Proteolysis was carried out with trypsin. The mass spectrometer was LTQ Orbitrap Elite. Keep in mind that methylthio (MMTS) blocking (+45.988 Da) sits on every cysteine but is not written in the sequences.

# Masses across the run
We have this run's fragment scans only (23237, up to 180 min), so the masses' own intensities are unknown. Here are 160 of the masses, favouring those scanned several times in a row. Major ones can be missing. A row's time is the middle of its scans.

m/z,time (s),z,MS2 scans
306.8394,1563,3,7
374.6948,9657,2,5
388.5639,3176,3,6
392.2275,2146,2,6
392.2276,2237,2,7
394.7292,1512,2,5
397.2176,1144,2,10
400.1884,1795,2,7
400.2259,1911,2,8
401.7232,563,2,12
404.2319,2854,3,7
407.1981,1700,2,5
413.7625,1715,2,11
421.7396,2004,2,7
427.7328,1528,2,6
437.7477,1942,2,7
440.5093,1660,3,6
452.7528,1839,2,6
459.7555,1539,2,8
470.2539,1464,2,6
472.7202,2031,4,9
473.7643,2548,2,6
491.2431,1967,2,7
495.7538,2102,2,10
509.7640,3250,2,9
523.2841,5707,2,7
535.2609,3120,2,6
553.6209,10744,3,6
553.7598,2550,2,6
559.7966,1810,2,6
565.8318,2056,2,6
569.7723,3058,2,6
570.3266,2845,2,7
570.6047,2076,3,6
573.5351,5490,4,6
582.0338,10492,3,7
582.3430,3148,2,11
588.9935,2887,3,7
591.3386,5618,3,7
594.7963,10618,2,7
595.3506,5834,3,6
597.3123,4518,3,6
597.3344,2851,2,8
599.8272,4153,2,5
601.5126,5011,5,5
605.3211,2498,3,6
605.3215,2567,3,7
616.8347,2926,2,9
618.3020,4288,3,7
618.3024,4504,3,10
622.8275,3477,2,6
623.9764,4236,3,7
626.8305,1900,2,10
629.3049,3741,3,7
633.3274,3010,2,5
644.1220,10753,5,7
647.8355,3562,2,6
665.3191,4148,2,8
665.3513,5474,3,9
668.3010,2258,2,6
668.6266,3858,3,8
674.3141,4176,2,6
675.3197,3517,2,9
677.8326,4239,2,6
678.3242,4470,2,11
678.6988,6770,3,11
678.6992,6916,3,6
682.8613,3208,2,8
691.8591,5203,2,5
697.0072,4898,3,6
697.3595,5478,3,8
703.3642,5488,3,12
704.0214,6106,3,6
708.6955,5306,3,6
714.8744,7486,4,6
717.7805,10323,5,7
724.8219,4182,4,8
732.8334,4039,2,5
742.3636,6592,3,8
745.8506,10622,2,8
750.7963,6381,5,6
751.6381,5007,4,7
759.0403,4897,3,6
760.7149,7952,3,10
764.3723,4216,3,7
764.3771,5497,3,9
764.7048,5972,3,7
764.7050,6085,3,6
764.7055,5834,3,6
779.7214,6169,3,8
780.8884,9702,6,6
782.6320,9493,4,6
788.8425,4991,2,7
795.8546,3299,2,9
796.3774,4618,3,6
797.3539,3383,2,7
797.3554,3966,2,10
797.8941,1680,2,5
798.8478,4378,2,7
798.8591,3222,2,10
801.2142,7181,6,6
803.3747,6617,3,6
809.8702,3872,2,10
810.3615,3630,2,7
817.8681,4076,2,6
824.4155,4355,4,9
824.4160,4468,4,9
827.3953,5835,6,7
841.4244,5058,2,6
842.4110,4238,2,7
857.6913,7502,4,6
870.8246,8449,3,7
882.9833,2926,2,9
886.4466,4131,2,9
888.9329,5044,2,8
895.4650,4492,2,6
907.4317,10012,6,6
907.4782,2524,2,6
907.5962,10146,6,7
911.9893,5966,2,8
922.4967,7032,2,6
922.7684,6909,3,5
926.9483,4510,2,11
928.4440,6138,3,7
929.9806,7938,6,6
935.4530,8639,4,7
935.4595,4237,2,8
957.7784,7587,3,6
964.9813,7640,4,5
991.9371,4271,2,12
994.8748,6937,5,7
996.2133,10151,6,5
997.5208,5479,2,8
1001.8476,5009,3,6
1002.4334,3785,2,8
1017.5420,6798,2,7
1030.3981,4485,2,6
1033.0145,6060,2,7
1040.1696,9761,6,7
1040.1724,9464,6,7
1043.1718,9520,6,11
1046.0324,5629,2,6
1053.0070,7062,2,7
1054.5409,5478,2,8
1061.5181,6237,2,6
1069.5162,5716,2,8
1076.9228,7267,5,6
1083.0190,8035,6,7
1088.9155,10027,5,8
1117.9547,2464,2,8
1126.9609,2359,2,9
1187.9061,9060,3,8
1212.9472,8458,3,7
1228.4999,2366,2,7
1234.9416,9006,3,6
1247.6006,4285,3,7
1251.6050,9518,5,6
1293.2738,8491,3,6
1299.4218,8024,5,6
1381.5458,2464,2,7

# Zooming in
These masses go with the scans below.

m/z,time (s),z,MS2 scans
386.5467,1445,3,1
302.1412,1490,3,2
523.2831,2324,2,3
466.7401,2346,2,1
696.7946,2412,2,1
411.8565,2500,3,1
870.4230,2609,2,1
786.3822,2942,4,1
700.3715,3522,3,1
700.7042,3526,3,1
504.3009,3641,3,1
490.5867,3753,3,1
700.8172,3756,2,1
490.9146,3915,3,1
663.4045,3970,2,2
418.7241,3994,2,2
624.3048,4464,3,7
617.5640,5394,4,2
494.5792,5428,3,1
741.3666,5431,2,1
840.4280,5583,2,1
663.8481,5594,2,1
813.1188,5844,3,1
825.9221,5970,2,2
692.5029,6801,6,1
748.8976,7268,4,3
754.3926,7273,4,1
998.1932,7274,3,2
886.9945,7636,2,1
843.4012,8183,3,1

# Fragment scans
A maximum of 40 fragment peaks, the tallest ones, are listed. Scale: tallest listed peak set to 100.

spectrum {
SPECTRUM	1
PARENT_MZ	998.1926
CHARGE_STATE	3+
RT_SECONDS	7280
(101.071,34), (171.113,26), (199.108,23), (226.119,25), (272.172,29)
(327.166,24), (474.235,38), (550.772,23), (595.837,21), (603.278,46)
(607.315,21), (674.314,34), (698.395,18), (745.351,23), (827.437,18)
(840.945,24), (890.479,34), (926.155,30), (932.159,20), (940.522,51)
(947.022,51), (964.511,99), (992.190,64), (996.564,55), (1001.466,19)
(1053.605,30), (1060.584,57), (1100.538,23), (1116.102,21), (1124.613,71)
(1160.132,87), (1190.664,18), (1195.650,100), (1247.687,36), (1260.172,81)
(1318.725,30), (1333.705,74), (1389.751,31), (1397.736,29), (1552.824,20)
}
Peak labels: 101.071 is Imm-Q, 171.113 is a2, 199.108 is b2, 226.119 is int. PQ, 272.172 is y2, 327.166 is b3, 474.235 is b4, 595.837 is y11++, 603.278 is b5, 674.314 is b6, 698.395 is y7, 745.351 is b7, 827.437 is y8, 840.945 is y16++, 890.479 is y17++, 932.159 is y26+++, 940.522 is y9, 947.022 is y18++, 964.511 is y27+++, 992.190 is p-H2O+++, 996.564 is y19++, 1001.466 is b9, 1053.605 is y10, 1060.584 is y20++, 1100.538 is b10, 1116.102 is y21-NH3++, 1124.613 is y21++, 1160.132 is y22++, 1190.664 is y11, 1195.650 is y23++, 1247.687 is y12, 1260.172 is y24++, 1318.725 is y13, 1333.705 is y25++, 1389.751 is y14, 1397.736 is y26++, 1552.824 is y15
Assignment: TPQFEAAQQVIVQYAAGHILEAQAGVPR
Assignment confidence: confident, 99%

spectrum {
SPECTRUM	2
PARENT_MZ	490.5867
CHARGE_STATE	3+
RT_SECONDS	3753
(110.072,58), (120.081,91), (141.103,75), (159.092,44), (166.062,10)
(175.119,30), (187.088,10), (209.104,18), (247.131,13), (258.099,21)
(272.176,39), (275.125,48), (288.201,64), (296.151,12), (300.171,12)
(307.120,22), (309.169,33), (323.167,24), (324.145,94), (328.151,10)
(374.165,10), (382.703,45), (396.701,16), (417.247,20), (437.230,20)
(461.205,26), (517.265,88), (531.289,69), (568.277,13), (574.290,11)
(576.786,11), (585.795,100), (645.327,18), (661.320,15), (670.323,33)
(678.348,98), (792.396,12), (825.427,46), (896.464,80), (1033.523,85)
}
Peak labels: 110.072 is Imm-H, 120.081 is Imm-F, 159.092 is Imm-W, 175.119 is y1, 209.104 is int. HA, 247.131 is int. HH-CO, 272.176 is a2, 275.125 is int. HH, 288.201 is y2, 296.151 is int. WH-CO, 300.171 is b2, 323.167 is b5++, 324.145 is int. WH, 396.701 is b6++, 417.247 is y3, 437.230 is b3, 461.205 is int. WHH, 517.265 is y8++, 531.289 is y4, 574.290 is b4, 576.786 is y9-H2O++, 585.795 is y9++, 645.327 is b5, 670.323 is y10-NH3++, 792.396 is b6, 825.427 is y6, 896.464 is y7, 1033.523 is y8
Assignment: IWHHAFFNELR
Assignment confidence: confident, 99%

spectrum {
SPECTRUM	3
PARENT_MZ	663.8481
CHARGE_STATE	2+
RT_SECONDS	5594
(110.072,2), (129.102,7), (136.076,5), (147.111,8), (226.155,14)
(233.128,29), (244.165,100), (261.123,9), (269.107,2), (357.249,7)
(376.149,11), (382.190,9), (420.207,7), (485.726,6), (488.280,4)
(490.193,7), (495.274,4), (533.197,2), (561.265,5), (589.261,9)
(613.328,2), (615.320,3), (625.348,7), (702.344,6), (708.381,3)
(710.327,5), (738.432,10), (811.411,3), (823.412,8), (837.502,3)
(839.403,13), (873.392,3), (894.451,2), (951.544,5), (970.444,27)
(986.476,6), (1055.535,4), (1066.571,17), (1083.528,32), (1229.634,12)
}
Peak labels: 110.072 is Imm-H, 129.102 is y1-H2O, 136.076 is Imm-Y, 147.111 is y1, 226.155 is y2-H2O, 233.128 is a2, 244.165 is y2, 261.123 is b2, 269.107 is int. HM, 357.249 is y3, 376.149 is b3, 382.190 is int. LHM, 420.207 is b7++, 485.726 is b8++, 490.193 is b4, 495.274 is int. LHMI, 561.265 is a5, 589.261 is b5, 615.320 is y10++, 625.348 is y5, 702.344 is b6, 738.432 is y6, 811.411 is a7, 837.502 is y7, 839.403 is b7, 951.544 is y8, 970.444 is b8, 1055.535 is a9, 1066.571 is y9, 1083.528 is b9, 1229.634 is y10
Assignment: PYDNVLHMIPK
Assignment confidence: confident, 99%

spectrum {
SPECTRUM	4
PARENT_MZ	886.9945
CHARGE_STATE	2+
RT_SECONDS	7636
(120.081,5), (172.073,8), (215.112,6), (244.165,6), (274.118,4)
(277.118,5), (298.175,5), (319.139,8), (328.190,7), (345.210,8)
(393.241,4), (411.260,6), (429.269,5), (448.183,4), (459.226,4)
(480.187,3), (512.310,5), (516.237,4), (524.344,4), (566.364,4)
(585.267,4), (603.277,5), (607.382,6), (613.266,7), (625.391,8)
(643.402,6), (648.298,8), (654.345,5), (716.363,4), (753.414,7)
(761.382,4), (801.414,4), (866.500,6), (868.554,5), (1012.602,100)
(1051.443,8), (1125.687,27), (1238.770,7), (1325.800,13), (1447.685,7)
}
Peak labels: 120.081 is Imm-F, 172.073 is b2, 277.118 is int. FE, 319.139 is b3, 411.260 is int. SLLP, 448.183 is b4, 648.298 is b6, 761.382 is b7, 1012.602 is y9, 1125.687 is y10, 1238.770 is y11, 1325.800 is y12
Assignment: GNFESLLPE[Methyl]VQSLVVK
Assignment confidence: doubtful, 35%

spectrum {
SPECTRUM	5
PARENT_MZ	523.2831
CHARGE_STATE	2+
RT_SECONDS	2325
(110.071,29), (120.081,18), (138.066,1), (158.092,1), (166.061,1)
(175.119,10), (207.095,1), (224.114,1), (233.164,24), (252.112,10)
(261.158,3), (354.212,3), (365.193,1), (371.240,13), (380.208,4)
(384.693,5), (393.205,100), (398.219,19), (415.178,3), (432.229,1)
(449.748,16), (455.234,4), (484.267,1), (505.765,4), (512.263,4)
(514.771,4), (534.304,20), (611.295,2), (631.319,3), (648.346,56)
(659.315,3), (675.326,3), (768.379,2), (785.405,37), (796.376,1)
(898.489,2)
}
Peak labels: 110.071 is Imm-H, 120.081 is Imm-F, 158.092 is y1-NH3, 175.119 is y1, 233.164 is a2, 261.158 is b2, 354.212 is y3-NH3, 365.193 is int. LHN, 371.240 is y3, 380.208 is b3-H2O, 384.693 is y6-NH3++, 393.205 is y6++, 398.219 is b3, 449.748 is y7++, 484.267 is a4, 512.263 is b4, 514.771 is p-NH3++, 534.304 is y4, 631.319 is y5-NH3, 648.346 is y5, 675.326 is b5, 768.379 is y6-NH3, 785.405 is y6, 898.489 is y7
Assignment: FLHNYPVR
Assignment confidence: confident, 99%

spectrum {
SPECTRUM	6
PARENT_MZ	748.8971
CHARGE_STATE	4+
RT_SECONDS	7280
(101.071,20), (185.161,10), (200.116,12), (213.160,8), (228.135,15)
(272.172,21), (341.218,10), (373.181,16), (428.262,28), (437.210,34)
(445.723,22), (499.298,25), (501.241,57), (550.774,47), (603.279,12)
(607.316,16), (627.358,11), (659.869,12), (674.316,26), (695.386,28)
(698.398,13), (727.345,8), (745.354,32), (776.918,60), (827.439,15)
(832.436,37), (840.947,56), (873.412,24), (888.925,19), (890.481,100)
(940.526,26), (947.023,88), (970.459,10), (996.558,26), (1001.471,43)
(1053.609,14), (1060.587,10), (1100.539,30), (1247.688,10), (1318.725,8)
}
Same neutral mass as scan 1, in a different charge state and at about the same time. The peaks in common include scan 1's y10, y12, y13, y16++, y17++, y18++, y19++ and y20++.
Peak labels: 101.071 is Imm-Q, 213.160 is int. VI, 228.135 is int. QV, 272.172 is y2, 341.218 is int. QVI, 428.262 is y4, 499.298 is y5, 603.279 is b5, 627.358 is y6, 659.869 is y13++, 674.316 is b6, 695.386 is y14++, 698.398 is y7, 727.345 is b7-H2O, 745.354 is b7, 776.918 is y15++, 827.439 is y8, 832.436 is y16-NH3++, 840.947 is y16++, 873.412 is b8, 890.481 is y17++, 940.526 is y9, 947.023 is y18++, 996.558 is y19++, 1001.471 is b9, 1053.609 is y10, 1060.587 is y20++, 1100.539 is b10, 1247.688 is y12, 1318.725 is y13
Assignment: TPQFEAAQQVIVQYAAGHILEAQAGVPR
Assignment confidence: leaning, 70%
Alternative assignments: PTQFEAAQQVIVQYAAGHILEAQAGVPR (doubtful, 30%)

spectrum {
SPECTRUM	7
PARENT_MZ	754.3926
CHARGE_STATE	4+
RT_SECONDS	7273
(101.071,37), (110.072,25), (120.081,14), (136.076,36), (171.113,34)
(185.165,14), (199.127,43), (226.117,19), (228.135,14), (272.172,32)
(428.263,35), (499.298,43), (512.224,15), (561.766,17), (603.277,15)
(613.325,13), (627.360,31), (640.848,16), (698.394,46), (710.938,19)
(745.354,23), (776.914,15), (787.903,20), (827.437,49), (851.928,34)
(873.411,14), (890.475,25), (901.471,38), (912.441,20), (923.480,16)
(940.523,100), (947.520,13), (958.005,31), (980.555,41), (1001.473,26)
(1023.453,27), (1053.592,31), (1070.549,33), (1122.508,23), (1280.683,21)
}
Peak labels: -
Assignment: not identified

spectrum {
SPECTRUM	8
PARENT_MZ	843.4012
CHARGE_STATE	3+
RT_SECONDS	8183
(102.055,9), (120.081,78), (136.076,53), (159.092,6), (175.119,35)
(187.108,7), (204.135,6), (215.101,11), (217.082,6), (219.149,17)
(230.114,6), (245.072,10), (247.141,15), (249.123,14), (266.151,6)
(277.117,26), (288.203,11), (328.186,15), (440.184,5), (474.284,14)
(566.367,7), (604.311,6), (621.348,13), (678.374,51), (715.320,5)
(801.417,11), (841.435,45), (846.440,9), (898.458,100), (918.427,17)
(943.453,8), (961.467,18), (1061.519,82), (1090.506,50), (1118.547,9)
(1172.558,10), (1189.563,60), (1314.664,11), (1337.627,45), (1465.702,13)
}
Peak labels: 102.055 is Imm-E, 120.081 is Imm-F, 136.076 is Imm-Y, 159.092 is Imm-W, 175.119 is y1, 219.149 is a2, 247.141 is b2, 249.123 is int. FE-CO, 277.117 is int. FE, 288.203 is y2, 440.184 is int. FEY, 474.284 is y3, 604.311 is b5, 621.348 is y4, 678.374 is y5, 841.435 is y6, 846.440 is b7, 898.458 is y7, 943.453 is b8-H2O, 961.467 is b8, 1061.519 is y8, 1090.506 is b9, 1172.558 is b10-NH3, 1189.563 is b10, 1337.627 is y10, 1465.702 is b12
Assignment: VFNKDELDEVFEYGYGFWLR isolated at M+2
Assignment confidence: fairly confident, 90%

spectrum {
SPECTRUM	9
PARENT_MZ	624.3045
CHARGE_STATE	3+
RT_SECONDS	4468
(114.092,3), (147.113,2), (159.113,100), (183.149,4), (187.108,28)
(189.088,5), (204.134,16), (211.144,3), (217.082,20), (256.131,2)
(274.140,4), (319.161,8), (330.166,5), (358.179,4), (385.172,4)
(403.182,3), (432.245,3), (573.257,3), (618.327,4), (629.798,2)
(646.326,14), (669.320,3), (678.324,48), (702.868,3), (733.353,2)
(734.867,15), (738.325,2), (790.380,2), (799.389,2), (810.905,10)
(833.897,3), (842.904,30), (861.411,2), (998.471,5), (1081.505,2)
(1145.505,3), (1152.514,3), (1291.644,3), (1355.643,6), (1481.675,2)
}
Peak labels: -
Assignment: none found

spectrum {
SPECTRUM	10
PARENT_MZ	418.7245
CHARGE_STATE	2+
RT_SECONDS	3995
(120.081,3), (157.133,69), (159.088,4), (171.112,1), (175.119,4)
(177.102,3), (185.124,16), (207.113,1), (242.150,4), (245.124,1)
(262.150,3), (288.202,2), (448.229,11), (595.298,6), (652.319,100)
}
Peak labels: 120.081 is Imm-F, 157.133 is a2, 171.112 is int. IG, 175.119 is y1, 242.150 is b3, 245.124 is y2-NH3, 262.150 is y2, 448.229 is y3, 595.298 is y4, 652.319 is y5
Assignment: AIGFWSR
Assignment confidence: confident, 99%

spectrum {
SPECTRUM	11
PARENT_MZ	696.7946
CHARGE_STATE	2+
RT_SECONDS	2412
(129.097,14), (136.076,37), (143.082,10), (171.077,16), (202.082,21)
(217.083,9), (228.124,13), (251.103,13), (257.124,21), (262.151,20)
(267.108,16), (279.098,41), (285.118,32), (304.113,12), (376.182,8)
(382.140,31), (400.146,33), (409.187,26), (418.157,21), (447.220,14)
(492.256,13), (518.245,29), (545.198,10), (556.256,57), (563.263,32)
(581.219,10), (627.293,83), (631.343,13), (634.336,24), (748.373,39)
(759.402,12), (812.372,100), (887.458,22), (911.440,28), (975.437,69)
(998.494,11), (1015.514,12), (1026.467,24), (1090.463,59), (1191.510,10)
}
Peak labels: 136.076 is Imm-Y, 143.082 is int. AA, 202.082 is b3, 217.083 is int. TD, 251.103 is int. DY-CO, 257.124 is int. NAA, 262.151 is y2, 279.098 is int. DY, 285.118 is b4-H2O, 304.113 is int. STD, 382.140 is int. FM[Oxidation]S, 400.146 is b5-H2O, 409.187 is y3, 418.157 is b5, 492.256 is y4-CH4SO, 556.256 is y4, 581.219 is b6, 627.293 is y5, 634.336 is y6-CH4SO, 748.373 is y7-CH4SO, 812.372 is y7, 911.440 is y8-CH4SO, 975.437 is y8, 1026.467 is y9-CH4SO, 1090.463 is y9, 1191.510 is y10
Assignment: GGSTDYNAAFM[Oxidation]SR
Assignment confidence: confident, 99%

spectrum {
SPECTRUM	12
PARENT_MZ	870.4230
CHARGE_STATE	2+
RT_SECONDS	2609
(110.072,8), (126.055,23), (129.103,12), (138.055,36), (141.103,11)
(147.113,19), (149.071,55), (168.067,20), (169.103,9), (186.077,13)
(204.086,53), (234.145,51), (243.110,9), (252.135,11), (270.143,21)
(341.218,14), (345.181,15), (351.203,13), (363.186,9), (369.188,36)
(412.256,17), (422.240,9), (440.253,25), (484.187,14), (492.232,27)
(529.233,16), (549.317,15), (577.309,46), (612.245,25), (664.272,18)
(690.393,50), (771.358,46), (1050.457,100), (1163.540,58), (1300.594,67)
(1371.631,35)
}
Peak labels: 110.072 is Imm-H, 129.103 is y1-H2O, 141.103 is a2, 147.113 is y1, 234.145 is y2, 252.135 is b3-H2O, 270.143 is b3, 345.181 is y3-H2O, 351.203 is b4-H2O, 363.186 is y3, 412.256 is a5, 422.240 is b5-H2O, 440.253 is b5, 492.232 is y4, 549.317 is a6, 577.309 is b6, 664.272 is y6, 690.393 is b7, 1050.457 is y10, 1163.540 is y11, 1300.594 is y12, 1371.631 is y13
Assignment: APTVAHIGETVGDEQ[Deamidated]SK
Assignment confidence: confident, 99%

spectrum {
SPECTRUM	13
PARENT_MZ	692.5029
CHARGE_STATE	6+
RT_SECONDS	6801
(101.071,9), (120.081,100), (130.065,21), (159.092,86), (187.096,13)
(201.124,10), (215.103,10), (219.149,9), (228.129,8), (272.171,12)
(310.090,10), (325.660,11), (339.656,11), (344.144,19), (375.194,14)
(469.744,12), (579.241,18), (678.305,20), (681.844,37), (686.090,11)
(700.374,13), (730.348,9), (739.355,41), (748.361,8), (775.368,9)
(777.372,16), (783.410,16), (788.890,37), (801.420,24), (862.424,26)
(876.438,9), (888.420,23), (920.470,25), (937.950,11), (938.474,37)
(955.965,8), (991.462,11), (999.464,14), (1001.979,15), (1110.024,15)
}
Peak labels: -
Assignment: no confident match

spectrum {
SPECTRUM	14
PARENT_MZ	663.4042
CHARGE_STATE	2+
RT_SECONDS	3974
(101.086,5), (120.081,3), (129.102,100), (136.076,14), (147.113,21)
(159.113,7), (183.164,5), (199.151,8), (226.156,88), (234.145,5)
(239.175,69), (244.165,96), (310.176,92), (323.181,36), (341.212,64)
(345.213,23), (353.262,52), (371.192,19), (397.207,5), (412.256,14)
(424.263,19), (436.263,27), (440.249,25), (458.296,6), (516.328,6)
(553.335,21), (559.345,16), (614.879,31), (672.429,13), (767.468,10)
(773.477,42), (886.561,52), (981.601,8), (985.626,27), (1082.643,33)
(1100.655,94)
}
Peak labels: 129.102 is y1-H2O, 147.113 is y1, 226.156 is b2, 244.165 is y2, 345.213 is y3, 412.256 is a4, 440.249 is b4, 458.296 is y4, 553.335 is b5, 559.345 is y5, 614.879 is y11++, 672.429 is y6, 767.468 is b7, 773.477 is y7, 886.561 is y8, 981.601 is b9, 985.626 is y9, 1082.643 is b10, 1100.655 is y10
Assignment: PKDVLTITLTPK
Assignment confidence: confident, 99%

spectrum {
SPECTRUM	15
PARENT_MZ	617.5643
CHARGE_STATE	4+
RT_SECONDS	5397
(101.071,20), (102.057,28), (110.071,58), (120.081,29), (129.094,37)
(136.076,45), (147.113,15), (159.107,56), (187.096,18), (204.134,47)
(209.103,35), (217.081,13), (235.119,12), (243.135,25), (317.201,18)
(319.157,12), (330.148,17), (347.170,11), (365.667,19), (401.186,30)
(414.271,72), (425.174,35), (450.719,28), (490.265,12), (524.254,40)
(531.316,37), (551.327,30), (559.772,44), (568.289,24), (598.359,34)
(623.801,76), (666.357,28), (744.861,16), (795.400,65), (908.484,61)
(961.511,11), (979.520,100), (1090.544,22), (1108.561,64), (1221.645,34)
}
Peak labels: 101.071 is Imm-Q, 110.071 is Imm-H, 120.081 is Imm-F, 147.113 is y1, 204.134 is y2, 209.103 is b2, 217.081 is int. SE, 235.119 is int. PH, 243.135 is int. LE, 330.148 is b6++, 347.170 is int. FAQ, 365.667 is b7++, 401.186 is b8++, 414.271 is y4, 425.174 is b4, 450.719 is b9++, 490.265 is y9++, 524.254 is b10++, 551.327 is y5, 559.772 is b11++, 623.801 is b12++, 666.357 is y6, 744.861 is b14++, 795.400 is y7, 908.484 is y8, 961.511 is y9-H2O, 979.520 is y9, 1090.544 is y10-H2O, 1108.561 is y10, 1221.645 is y11
Assignment: HASEPHAAVFAQLEALEDHPLGK
Assignment confidence: confident, 99%

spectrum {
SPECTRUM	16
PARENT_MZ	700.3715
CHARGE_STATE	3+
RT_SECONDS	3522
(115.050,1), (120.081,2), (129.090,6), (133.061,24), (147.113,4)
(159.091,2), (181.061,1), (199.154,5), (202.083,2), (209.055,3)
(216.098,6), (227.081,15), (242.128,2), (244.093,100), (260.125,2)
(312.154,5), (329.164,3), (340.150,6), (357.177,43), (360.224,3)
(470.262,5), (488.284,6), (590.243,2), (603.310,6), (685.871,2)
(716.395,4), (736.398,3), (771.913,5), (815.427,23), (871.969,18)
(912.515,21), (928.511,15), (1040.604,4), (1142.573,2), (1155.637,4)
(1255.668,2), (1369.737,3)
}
Peak labels: 147.113 is y1, 216.098 is a2, 244.093 is b2, 260.125 is int. SAT, 340.150 is b3-NH3, 357.177 is b3, 360.224 is y3, 470.262 is b4, 488.284 is y4, 603.310 is y5, 685.871 is y12++, 716.395 is y6, 736.398 is y13++, 771.913 is y14++, 815.427 is y15++, 871.969 is y16++, 912.515 is y8, 928.511 is y17++, 1040.604 is y9, 1155.637 is y10
Assignment: DQLLSATSQDKPVIDQNVK
Assignment confidence: confident, 99%

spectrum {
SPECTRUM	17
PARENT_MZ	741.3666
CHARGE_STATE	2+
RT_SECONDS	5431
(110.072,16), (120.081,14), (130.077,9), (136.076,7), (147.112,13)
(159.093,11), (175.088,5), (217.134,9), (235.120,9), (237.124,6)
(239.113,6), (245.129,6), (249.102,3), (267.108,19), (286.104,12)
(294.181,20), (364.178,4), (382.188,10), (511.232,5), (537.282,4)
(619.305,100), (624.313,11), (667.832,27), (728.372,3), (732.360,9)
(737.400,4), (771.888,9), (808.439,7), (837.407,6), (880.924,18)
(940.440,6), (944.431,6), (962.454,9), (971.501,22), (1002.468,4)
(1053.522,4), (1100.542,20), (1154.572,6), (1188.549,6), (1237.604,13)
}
Peak labels: 110.072 is Imm-H, 120.081 is Imm-F, 136.076 is Imm-Y, 147.112 is y1, 159.093 is Imm-W, 217.134 is a2, 235.120 is int. PH, 239.113 is int. HE-CO, 245.129 is b2, 267.108 is int. HE, 294.181 is y2, 364.178 is b3-H2O, 382.188 is b3, 511.232 is b4, 537.282 is y4, 619.305 is y10++, 624.313 is y5, 667.832 is y11++, 732.360 is p-H2O++, 737.400 is y6, 808.439 is y7, 971.501 is y8, 1002.468 is b9, 1100.542 is y9, 1188.549 is b10, 1237.604 is y10
Assignment: FPHEYAISGWFK
Assignment confidence: confident, 99%

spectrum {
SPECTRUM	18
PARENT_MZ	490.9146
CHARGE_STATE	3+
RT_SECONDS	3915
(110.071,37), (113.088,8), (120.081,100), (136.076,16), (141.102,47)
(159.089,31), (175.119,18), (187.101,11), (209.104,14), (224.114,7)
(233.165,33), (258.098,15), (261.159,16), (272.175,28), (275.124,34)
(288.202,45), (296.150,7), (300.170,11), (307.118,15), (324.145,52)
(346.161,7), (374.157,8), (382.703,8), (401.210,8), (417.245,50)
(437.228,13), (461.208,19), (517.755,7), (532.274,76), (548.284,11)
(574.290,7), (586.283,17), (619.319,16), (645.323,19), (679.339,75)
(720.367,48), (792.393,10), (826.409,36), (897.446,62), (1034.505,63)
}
Compared with scan 2, this peptide measures about 0.98 Da heavier. The peaks in common include scan 2's b2, b3, b4, b5, b6, y1, y2 and y3. Moved by the same mass, divided by the ion's charge: that scan's y4 to 532.274, y6 to 826.409, y7 to 897.446, y8 to 1034.505, y8++ to 517.755.
Peak labels: 110.071 is Imm-H, 120.081 is Imm-F, 175.119 is y1, 209.104 is int. HA, 272.175 is a2, 275.124 is int. HH, 288.202 is y2, 296.150 is int. WH-CO, 300.170 is b2, 324.145 is int. WH, 346.161 is int. HHA, 417.245 is y3, 437.228 is b3, 517.755 is y8++, 532.274 is y4, 574.290 is b4, 586.283 is y9++, 645.323 is b5, 679.339 is y5, 792.393 is b6, 826.409 is y6, 897.446 is y7, 1034.505 is y8
Assignment: IWHHAFFN[Deamidated]ELR
Assignment confidence: confident, 99%

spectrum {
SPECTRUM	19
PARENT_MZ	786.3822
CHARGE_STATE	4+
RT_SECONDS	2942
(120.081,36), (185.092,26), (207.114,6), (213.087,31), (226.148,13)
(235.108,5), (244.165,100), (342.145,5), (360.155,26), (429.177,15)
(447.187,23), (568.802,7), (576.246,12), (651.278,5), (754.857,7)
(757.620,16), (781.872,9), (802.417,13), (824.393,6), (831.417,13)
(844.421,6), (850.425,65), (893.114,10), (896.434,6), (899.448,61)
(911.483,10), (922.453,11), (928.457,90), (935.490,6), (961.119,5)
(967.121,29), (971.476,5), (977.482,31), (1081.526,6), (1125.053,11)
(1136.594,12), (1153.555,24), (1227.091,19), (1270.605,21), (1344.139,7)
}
Peak labels: 120.081 is Imm-F, 185.092 is a2, 207.114 is int. FS-CO, 213.087 is b2, 235.108 is int. FS, 244.165 is y2, 342.145 is b3-H2O, 360.155 is b3, 429.177 is b4-H2O, 447.187 is b4, 568.802 is y10++, 576.246 is b5-H2O, 651.278 is b6, 831.417 is y22+++, 850.425 is y23+++, 896.434 is b24+++, 899.448 is y24+++, 911.483 is y8, 928.457 is y25+++, 935.490 is y16++, 967.121 is b26+++, 977.482 is y26+++, 1125.053 is y19++, 1136.594 is y10, 1344.139 is b24++
Assignment: DPFSFGSGVDTYHKDQPKPQPETKPDPK
Assignment confidence: fairly confident, 90%

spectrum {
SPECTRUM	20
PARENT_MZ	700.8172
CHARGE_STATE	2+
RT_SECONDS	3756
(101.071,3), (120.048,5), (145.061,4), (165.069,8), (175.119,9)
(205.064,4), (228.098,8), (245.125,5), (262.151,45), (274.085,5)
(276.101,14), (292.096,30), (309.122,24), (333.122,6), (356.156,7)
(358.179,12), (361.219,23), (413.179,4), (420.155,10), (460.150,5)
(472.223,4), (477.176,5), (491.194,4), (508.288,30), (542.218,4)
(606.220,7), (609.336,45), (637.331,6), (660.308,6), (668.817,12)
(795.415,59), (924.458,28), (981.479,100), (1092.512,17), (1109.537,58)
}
Peak labels: 101.071 is Imm-Q, 145.061 is b2, 175.119 is y1, 205.064 is int. GM[Oxidation], 228.098 is b3-CH4SO, 245.125 is y2-NH3, 262.151 is y2, 274.085 is b3-H2O, 276.101 is int. M[Oxidation]Q, 292.096 is b3, 333.122 is int. GM[Oxidation]Q, 356.156 is b4-CH4SO, 361.219 is y3, 413.179 is b5-CH4SO, 420.155 is b4, 460.150 is b5-NH3, 477.176 is b5, 508.288 is y4, 542.218 is b6-CH4SO, 606.220 is b6, 609.336 is y5, 668.817 is p-CH4SO++, 795.415 is y6, 924.458 is y7, 981.479 is y8, 1092.512 is y9-NH3, 1109.537 is y9
Assignment: SGM[Oxidation]QGEWTFVSR
Assignment confidence: confident, 99%

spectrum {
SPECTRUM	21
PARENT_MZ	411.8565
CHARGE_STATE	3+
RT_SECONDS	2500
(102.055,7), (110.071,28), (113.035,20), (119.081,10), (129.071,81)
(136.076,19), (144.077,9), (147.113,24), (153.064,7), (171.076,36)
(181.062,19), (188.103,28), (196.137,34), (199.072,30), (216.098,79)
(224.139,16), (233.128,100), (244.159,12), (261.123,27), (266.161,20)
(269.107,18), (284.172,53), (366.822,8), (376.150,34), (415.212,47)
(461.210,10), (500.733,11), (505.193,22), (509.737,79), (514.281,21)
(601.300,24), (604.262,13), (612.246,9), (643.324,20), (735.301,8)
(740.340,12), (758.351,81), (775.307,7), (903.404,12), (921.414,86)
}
Peak labels: 102.055 is Imm-E, 110.071 is Imm-H, 136.076 is Imm-Y, 147.113 is y1, 188.103 is a2, 199.072 is b2-NH3, 216.098 is b2, 233.128 is int. PY-CO, 261.123 is int. PY, 266.161 is y2-H2O, 269.107 is int. MH, 284.172 is y2, 376.150 is int. PYD, 415.212 is y3, 461.210 is y7++, 500.733 is y8-H2O++, 505.193 is int. PYDE, 509.737 is y8++, 514.281 is y4, 604.262 is int. PYDEV, 643.324 is y5, 735.301 is int. PYDEVM, 740.340 is y6-H2O, 758.351 is y6, 903.404 is y7-H2O, 921.414 is y7
Assignment: TNPYDEVMHK
Assignment confidence: confident, 99%

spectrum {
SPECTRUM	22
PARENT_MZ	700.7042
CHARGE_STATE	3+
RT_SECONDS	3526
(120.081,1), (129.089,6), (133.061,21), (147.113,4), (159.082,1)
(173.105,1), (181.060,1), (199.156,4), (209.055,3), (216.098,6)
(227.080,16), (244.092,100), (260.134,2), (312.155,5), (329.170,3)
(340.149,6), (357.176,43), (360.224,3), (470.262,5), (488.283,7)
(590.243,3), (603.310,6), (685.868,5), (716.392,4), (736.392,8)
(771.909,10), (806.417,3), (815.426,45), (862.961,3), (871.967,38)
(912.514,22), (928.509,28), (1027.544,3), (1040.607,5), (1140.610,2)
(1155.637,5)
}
Peak labels: 147.113 is y1, 216.098 is a2, 244.092 is b2, 340.149 is b3-NH3, 357.176 is b3, 360.224 is y3, 470.262 is b4, 488.283 is y4, 603.310 is y5, 685.868 is y12++, 716.392 is y6, 736.392 is y13++, 771.909 is y14++, 806.417 is b15++, 815.426 is y15++, 862.961 is y16-H2O++, 871.967 is y16++, 912.514 is y8, 928.509 is y17++, 1040.607 is y9, 1155.637 is y10
Assignment: DQLLSATSQDKPVIDQNVK isolated at M+1
Assignment confidence: confident, 99%

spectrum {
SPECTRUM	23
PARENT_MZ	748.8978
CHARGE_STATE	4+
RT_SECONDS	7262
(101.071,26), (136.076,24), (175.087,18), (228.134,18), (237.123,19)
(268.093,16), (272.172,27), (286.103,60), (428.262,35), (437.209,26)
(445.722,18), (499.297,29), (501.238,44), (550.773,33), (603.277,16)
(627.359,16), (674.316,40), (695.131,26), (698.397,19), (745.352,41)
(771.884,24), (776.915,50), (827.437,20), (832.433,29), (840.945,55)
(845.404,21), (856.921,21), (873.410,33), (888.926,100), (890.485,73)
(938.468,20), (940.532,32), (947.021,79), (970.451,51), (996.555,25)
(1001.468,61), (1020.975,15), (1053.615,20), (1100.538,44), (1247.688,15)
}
Same neutral mass as scan 1, in a different charge state and at about the same time. Recurring here: that scan's y7, y8, y10, y12, y16++, y17++, y18++ and y19++.
Peak labels: 101.071 is Imm-Q, 136.076 is Imm-Y, 228.134 is int. QV, 272.172 is y2, 428.262 is y4, 499.297 is y5, 603.277 is b5, 627.359 is y6, 674.316 is b6, 698.397 is y7, 745.352 is b7, 776.915 is y15++, 827.437 is y8, 832.433 is y16-NH3++, 840.945 is y16++, 873.410 is b8, 890.485 is y17++, 947.021 is y18++, 996.555 is y19++, 1001.468 is b9, 1053.615 is y10, 1100.538 is b10, 1247.688 is y12
Assignment: TPQFEAAQQVIVQYAAGHILEAQAGVPR
Assignment confidence: fairly confident, 85%
Alternative assignments: PTQFEAAQQVIVQYAAGHILEAQAGVPR (doubtful, 10%)

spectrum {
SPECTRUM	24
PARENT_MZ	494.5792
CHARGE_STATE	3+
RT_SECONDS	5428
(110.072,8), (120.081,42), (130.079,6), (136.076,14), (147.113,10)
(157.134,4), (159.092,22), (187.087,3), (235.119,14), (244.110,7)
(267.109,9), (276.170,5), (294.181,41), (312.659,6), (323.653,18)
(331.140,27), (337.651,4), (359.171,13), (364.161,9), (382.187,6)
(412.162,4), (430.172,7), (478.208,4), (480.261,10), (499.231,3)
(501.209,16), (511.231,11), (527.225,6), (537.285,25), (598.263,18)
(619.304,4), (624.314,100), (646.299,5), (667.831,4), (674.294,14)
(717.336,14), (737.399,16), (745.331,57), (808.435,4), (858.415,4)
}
Same neutral mass as scan 17, in a different charge state and at about the same time. The peaks in common include scan 17's y1, y2, y4, y5, y6, y7, y10++ and y11++.
Peak labels: 110.072 is Imm-H, 120.081 is Imm-F, 136.076 is Imm-Y, 147.113 is y1, 159.092 is Imm-W, 235.119 is int. PH, 244.110 is int. GW, 267.109 is int. HE, 276.170 is y2-H2O, 294.181 is y2, 312.659 is y5++, 331.140 is int. SGW, 337.651 is b5++, 364.161 is b6-H2O++, 382.187 is b3, 412.162 is int. HEY-H2O, 430.172 is int. HEY, 478.208 is int. SGWF, 480.261 is y3, 501.209 is int. HEYA, 511.231 is b4, 527.225 is int. PHEY, 537.285 is y4, 598.263 is int. PHEYA, 619.304 is y10++, 624.314 is y5, 646.299 is a5, 667.831 is y11++, 674.294 is b5, 717.336 is a6, 737.399 is y6, 745.331 is b6, 808.435 is y7, 858.415 is b7
Assignment: FPHEYAISGWFK
Assignment confidence: confident, 99%

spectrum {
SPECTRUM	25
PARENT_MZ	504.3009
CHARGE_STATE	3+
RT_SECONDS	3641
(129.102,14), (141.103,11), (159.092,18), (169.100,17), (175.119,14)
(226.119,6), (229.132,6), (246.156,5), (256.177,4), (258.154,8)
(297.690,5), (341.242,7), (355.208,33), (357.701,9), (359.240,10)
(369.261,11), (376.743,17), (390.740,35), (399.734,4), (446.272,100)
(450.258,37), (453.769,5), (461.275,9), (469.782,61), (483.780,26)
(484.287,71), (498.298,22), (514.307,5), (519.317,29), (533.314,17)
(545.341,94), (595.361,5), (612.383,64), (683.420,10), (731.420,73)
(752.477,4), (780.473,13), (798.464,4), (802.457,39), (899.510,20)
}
Peak labels: 159.092 is Imm-W, 175.119 is y1, 229.132 is y2-NH3, 246.156 is y2, 256.177 is b2, 297.690 is b5-H2O++, 357.701 is y6-NH3++, 359.240 is y3, 369.261 is b3, 390.740 is b7++, 446.272 is y4, 450.258 is y8++, 483.780 is b8++, 484.287 is b4, 498.298 is p-H2O+++, 514.307 is y9++, 533.314 is b9++, 545.341 is y5, 595.361 is b5-NH3, 612.383 is b5, 731.420 is y6, 752.477 is a7, 780.473 is b7, 802.457 is y7, 899.510 is y8
Assignment: RVLDKPAWVSIAR
Assignment confidence: confident, 99%

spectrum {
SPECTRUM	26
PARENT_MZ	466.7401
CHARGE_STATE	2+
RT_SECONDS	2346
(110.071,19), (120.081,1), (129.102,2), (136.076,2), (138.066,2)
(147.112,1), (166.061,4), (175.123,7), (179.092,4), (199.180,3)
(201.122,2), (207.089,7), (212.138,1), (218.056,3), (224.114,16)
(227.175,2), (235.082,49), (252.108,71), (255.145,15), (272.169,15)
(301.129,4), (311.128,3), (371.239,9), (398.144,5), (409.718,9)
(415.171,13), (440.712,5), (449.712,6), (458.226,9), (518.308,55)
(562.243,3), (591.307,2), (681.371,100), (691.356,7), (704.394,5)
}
Peak labels: 110.071 is Imm-H, 120.081 is Imm-F, 136.076 is Imm-Y, 224.114 is a2, 235.082 is b2-NH3, 252.108 is b2, 255.145 is y2-NH3, 272.169 is y2, 301.129 is int. HY, 371.239 is y3, 398.144 is b3-NH3, 409.718 is y6++, 415.171 is b3, 458.226 is p-NH3++, 518.308 is y4, 562.243 is b4, 681.371 is y5
Assignment: NHYFVPR
Assignment confidence: confident, 99%

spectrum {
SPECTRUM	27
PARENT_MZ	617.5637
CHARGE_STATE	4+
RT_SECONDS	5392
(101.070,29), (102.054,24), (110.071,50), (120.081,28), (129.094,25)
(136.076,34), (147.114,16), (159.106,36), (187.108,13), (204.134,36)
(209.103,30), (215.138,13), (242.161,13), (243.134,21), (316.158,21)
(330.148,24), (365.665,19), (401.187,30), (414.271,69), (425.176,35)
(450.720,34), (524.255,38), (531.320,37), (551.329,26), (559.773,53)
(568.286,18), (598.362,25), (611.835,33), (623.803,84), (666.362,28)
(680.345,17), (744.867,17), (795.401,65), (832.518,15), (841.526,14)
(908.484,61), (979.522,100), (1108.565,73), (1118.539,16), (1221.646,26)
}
Same precursor as scan 15 and at about the same time. The peaks in common include scan 15's y4, y5, y6, y7, y8, y9, y10 and y11.
Peak labels: 101.070 is Imm-Q, 102.054 is Imm-E, 110.071 is Imm-H, 120.081 is Imm-F, 147.114 is y1, 187.108 is y2-NH3, 204.134 is y2, 209.103 is b2, 215.138 is int. LE-CO, 243.134 is int. LE, 330.148 is b6++, 365.665 is b7++, 401.187 is b8++, 414.271 is y4, 425.176 is b4, 450.720 is b9++, 524.255 is b10++, 551.329 is y5, 559.773 is b11++, 623.803 is b12++, 666.362 is y6, 680.345 is b13++, 744.867 is b14++, 795.401 is y7, 908.484 is y8, 979.522 is y9, 1108.565 is y10, 1118.539 is b11, 1221.646 is y11
Assignment: HASEPHAAVFAQLEALEDHPLGK
Assignment confidence: confident, 99%

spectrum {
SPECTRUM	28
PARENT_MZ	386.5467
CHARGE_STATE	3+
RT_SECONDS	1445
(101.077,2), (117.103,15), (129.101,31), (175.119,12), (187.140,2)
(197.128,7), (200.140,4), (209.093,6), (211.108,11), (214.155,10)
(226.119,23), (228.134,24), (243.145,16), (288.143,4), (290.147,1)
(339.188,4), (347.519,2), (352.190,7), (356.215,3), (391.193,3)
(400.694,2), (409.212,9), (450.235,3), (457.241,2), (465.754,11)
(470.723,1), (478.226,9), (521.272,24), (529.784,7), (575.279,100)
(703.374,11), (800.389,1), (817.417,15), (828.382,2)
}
Peak labels: 175.119 is y1, 200.140 is a2, 211.108 is b2-NH3, 228.134 is b2, 243.145 is int. NK, 288.143 is y5++, 290.147 is y2, 352.190 is y6++, 391.193 is y3, 400.694 is y7-NH3++, 409.212 is y7++, 457.241 is y8-NH3++, 465.754 is y8++, 478.226 is y4, 521.272 is y9-NH3++, 529.784 is y9++, 575.279 is y5, 703.374 is y6, 800.389 is y7-NH3, 817.417 is y7
Assignment: VQINKPSTDR
Assignment confidence: confident, 99%

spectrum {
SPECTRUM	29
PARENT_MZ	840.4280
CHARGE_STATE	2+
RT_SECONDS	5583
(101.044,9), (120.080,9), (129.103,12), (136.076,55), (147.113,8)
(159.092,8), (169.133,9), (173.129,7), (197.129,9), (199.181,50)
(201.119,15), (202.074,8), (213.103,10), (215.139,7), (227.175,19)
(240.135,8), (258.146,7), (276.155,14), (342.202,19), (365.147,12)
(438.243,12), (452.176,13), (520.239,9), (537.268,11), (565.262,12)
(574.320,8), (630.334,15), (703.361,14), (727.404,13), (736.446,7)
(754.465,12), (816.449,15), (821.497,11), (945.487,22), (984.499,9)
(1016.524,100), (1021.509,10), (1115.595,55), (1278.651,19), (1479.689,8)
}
Peak labels: 129.103 is y1-H2O, 136.076 is Imm-Y, 147.113 is y1, 173.129 is a2, 365.147 is int. SNY, 452.176 is int. SSNY, 537.268 is a5, 565.262 is b5, 574.320 is y5, 703.361 is y6, 816.449 is y7, 945.487 is y8, 1016.524 is y9, 1115.595 is y10, 1278.651 is y11
Assignment: LSSNYVAEIEENALK
Assignment confidence: confident, 99%

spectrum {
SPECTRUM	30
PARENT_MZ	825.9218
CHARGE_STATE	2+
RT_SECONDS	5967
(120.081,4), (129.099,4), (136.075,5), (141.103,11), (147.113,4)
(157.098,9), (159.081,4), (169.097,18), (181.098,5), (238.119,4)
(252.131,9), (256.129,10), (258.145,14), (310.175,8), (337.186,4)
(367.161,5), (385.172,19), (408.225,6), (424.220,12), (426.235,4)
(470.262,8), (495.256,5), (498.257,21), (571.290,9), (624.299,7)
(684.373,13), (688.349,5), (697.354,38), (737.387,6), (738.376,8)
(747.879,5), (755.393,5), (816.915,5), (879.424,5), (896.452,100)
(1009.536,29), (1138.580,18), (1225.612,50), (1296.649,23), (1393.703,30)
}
Peak labels: 120.081 is Imm-F, 136.075 is Imm-Y, 141.103 is int. PA-CO, 147.113 is y1, 157.098 is b2, 169.097 is int. PA, 238.119 is int. GTP-H2O, 256.129 is int. GTP, 258.145 is b3, 310.175 is y2, 337.186 is b4-H2O, 385.172 is int. PASE, 408.225 is b5-H2O, 424.220 is y3, 426.235 is b5, 495.256 is b6-H2O, 498.257 is int. PASEL, 571.290 is y4, 624.299 is b7-H2O, 684.373 is y5, 688.349 is y12-H2O++, 697.354 is y12++, 737.387 is b8-H2O, 747.879 is y13++, 755.393 is b8, 816.915 is p-H2O++, 879.424 is y7-NH3, 896.452 is y7, 1009.536 is y8, 1138.580 is y9, 1225.612 is y10, 1296.649 is y11, 1393.703 is y12
Assignment: VGTPASELPDLFNYK
Assignment confidence: confident, 99%

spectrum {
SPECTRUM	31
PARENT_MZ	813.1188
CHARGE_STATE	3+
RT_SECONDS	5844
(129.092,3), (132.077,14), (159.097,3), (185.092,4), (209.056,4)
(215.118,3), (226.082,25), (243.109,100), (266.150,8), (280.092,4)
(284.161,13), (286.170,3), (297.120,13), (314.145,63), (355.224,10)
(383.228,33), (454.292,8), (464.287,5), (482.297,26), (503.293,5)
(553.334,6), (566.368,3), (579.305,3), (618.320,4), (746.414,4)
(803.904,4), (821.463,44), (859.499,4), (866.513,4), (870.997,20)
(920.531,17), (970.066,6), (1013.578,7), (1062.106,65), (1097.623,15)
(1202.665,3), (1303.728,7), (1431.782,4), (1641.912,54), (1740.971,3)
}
Peak labels: 185.092 is int. PS, 226.082 is b2-NH3, 243.109 is b2, 266.150 is int. PSV-H2O, 284.161 is int. PSV, 297.120 is b3-NH3, 314.145 is b3, 383.228 is int. PSVV, 482.297 is int. PSVVV, 503.293 is y4, 618.320 is y5, 746.414 is y6, 821.463 is y14++, 859.499 is y7, 870.997 is y15++, 920.531 is y16++, 970.066 is y17++, 1013.578 is y18++, 1062.106 is y19++, 1097.623 is y20++, 1202.665 is y10, 1303.728 is y11, 1431.782 is y12, 1641.912 is y14, 1740.971 is y15
Assignment: NQAPSVVVPLQTTELIKDQISR isolated at M+1
Assignment confidence: confident, 99%

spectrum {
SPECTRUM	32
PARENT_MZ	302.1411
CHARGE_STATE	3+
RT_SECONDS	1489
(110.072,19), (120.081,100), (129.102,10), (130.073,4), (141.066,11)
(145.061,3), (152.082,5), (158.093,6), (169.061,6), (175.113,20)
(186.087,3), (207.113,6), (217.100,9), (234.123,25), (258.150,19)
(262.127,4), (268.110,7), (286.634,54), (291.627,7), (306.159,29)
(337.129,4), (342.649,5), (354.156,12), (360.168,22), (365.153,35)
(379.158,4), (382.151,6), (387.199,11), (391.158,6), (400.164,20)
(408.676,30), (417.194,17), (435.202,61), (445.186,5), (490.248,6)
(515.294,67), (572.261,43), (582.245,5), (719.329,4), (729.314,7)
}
Peak labels: 110.072 is Imm-H, 120.081 is Imm-F, 158.093 is a2, 169.061 is b2-NH3, 186.087 is b2, 286.634 is y4++, 306.159 is y2, 360.168 is y5++, 408.676 is y6-NH3++, 417.194 is y6++, 435.202 is y3, 572.261 is y4, 719.329 is y5
Assignment: ANFHEMR
Assignment confidence: confident, 99%

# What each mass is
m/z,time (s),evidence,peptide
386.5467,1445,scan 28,VQINKPSTDR
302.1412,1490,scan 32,ANFHEMR
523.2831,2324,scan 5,FLHNYPVR
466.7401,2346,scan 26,NHYFVPR
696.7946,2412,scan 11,GGSTDYNAAFM[Oxidation]SR
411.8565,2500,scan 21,TNPYDEVMHK
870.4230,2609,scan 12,APTVAHIGETVGDEQ[Deamidated]SK
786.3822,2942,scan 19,DPFSFGSGVDTYHKDQPKPQPETKPDPK
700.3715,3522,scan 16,DQLLSATSQDKPVIDQNVK
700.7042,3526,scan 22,DQLLSATSQDKPVIDQNVK isolated at M+1
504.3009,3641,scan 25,RVLDKPAWVSIAR
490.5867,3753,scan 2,IWHHAFFNELR
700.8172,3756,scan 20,SGM[Oxidation]QGEWTFVSR
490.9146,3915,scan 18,IWHHAFFN[Deamidated]ELR
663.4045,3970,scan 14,PKDVLTITLTPK
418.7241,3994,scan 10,AIGFWSR
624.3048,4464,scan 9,no label
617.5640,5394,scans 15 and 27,HASEPHAAVFAQLEALEDHPLGK
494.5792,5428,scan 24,FPHEYAISGWFK
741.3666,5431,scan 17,FPHEYAISGWFK
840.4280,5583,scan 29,LSSNYVAEIEENALK
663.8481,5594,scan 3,PYDNVLHMIPK
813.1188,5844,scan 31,NQAPSVVVPLQTTELIKDQISR isolated at M+1
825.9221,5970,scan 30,VGTPASELPDLFNYK
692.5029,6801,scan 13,no label
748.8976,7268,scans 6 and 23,TPQFEAAQQVIVQYAAGHILEAQAGVPR
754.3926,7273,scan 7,no label
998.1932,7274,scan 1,TPQFEAAQQVIVQYAAGHILEAQAGVPR
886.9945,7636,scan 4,GNFESLLPE[Methyl]VQSLVVK (only a guess)
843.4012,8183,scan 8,VFNKDELDEVFEYGYGFWLR isolated at M+2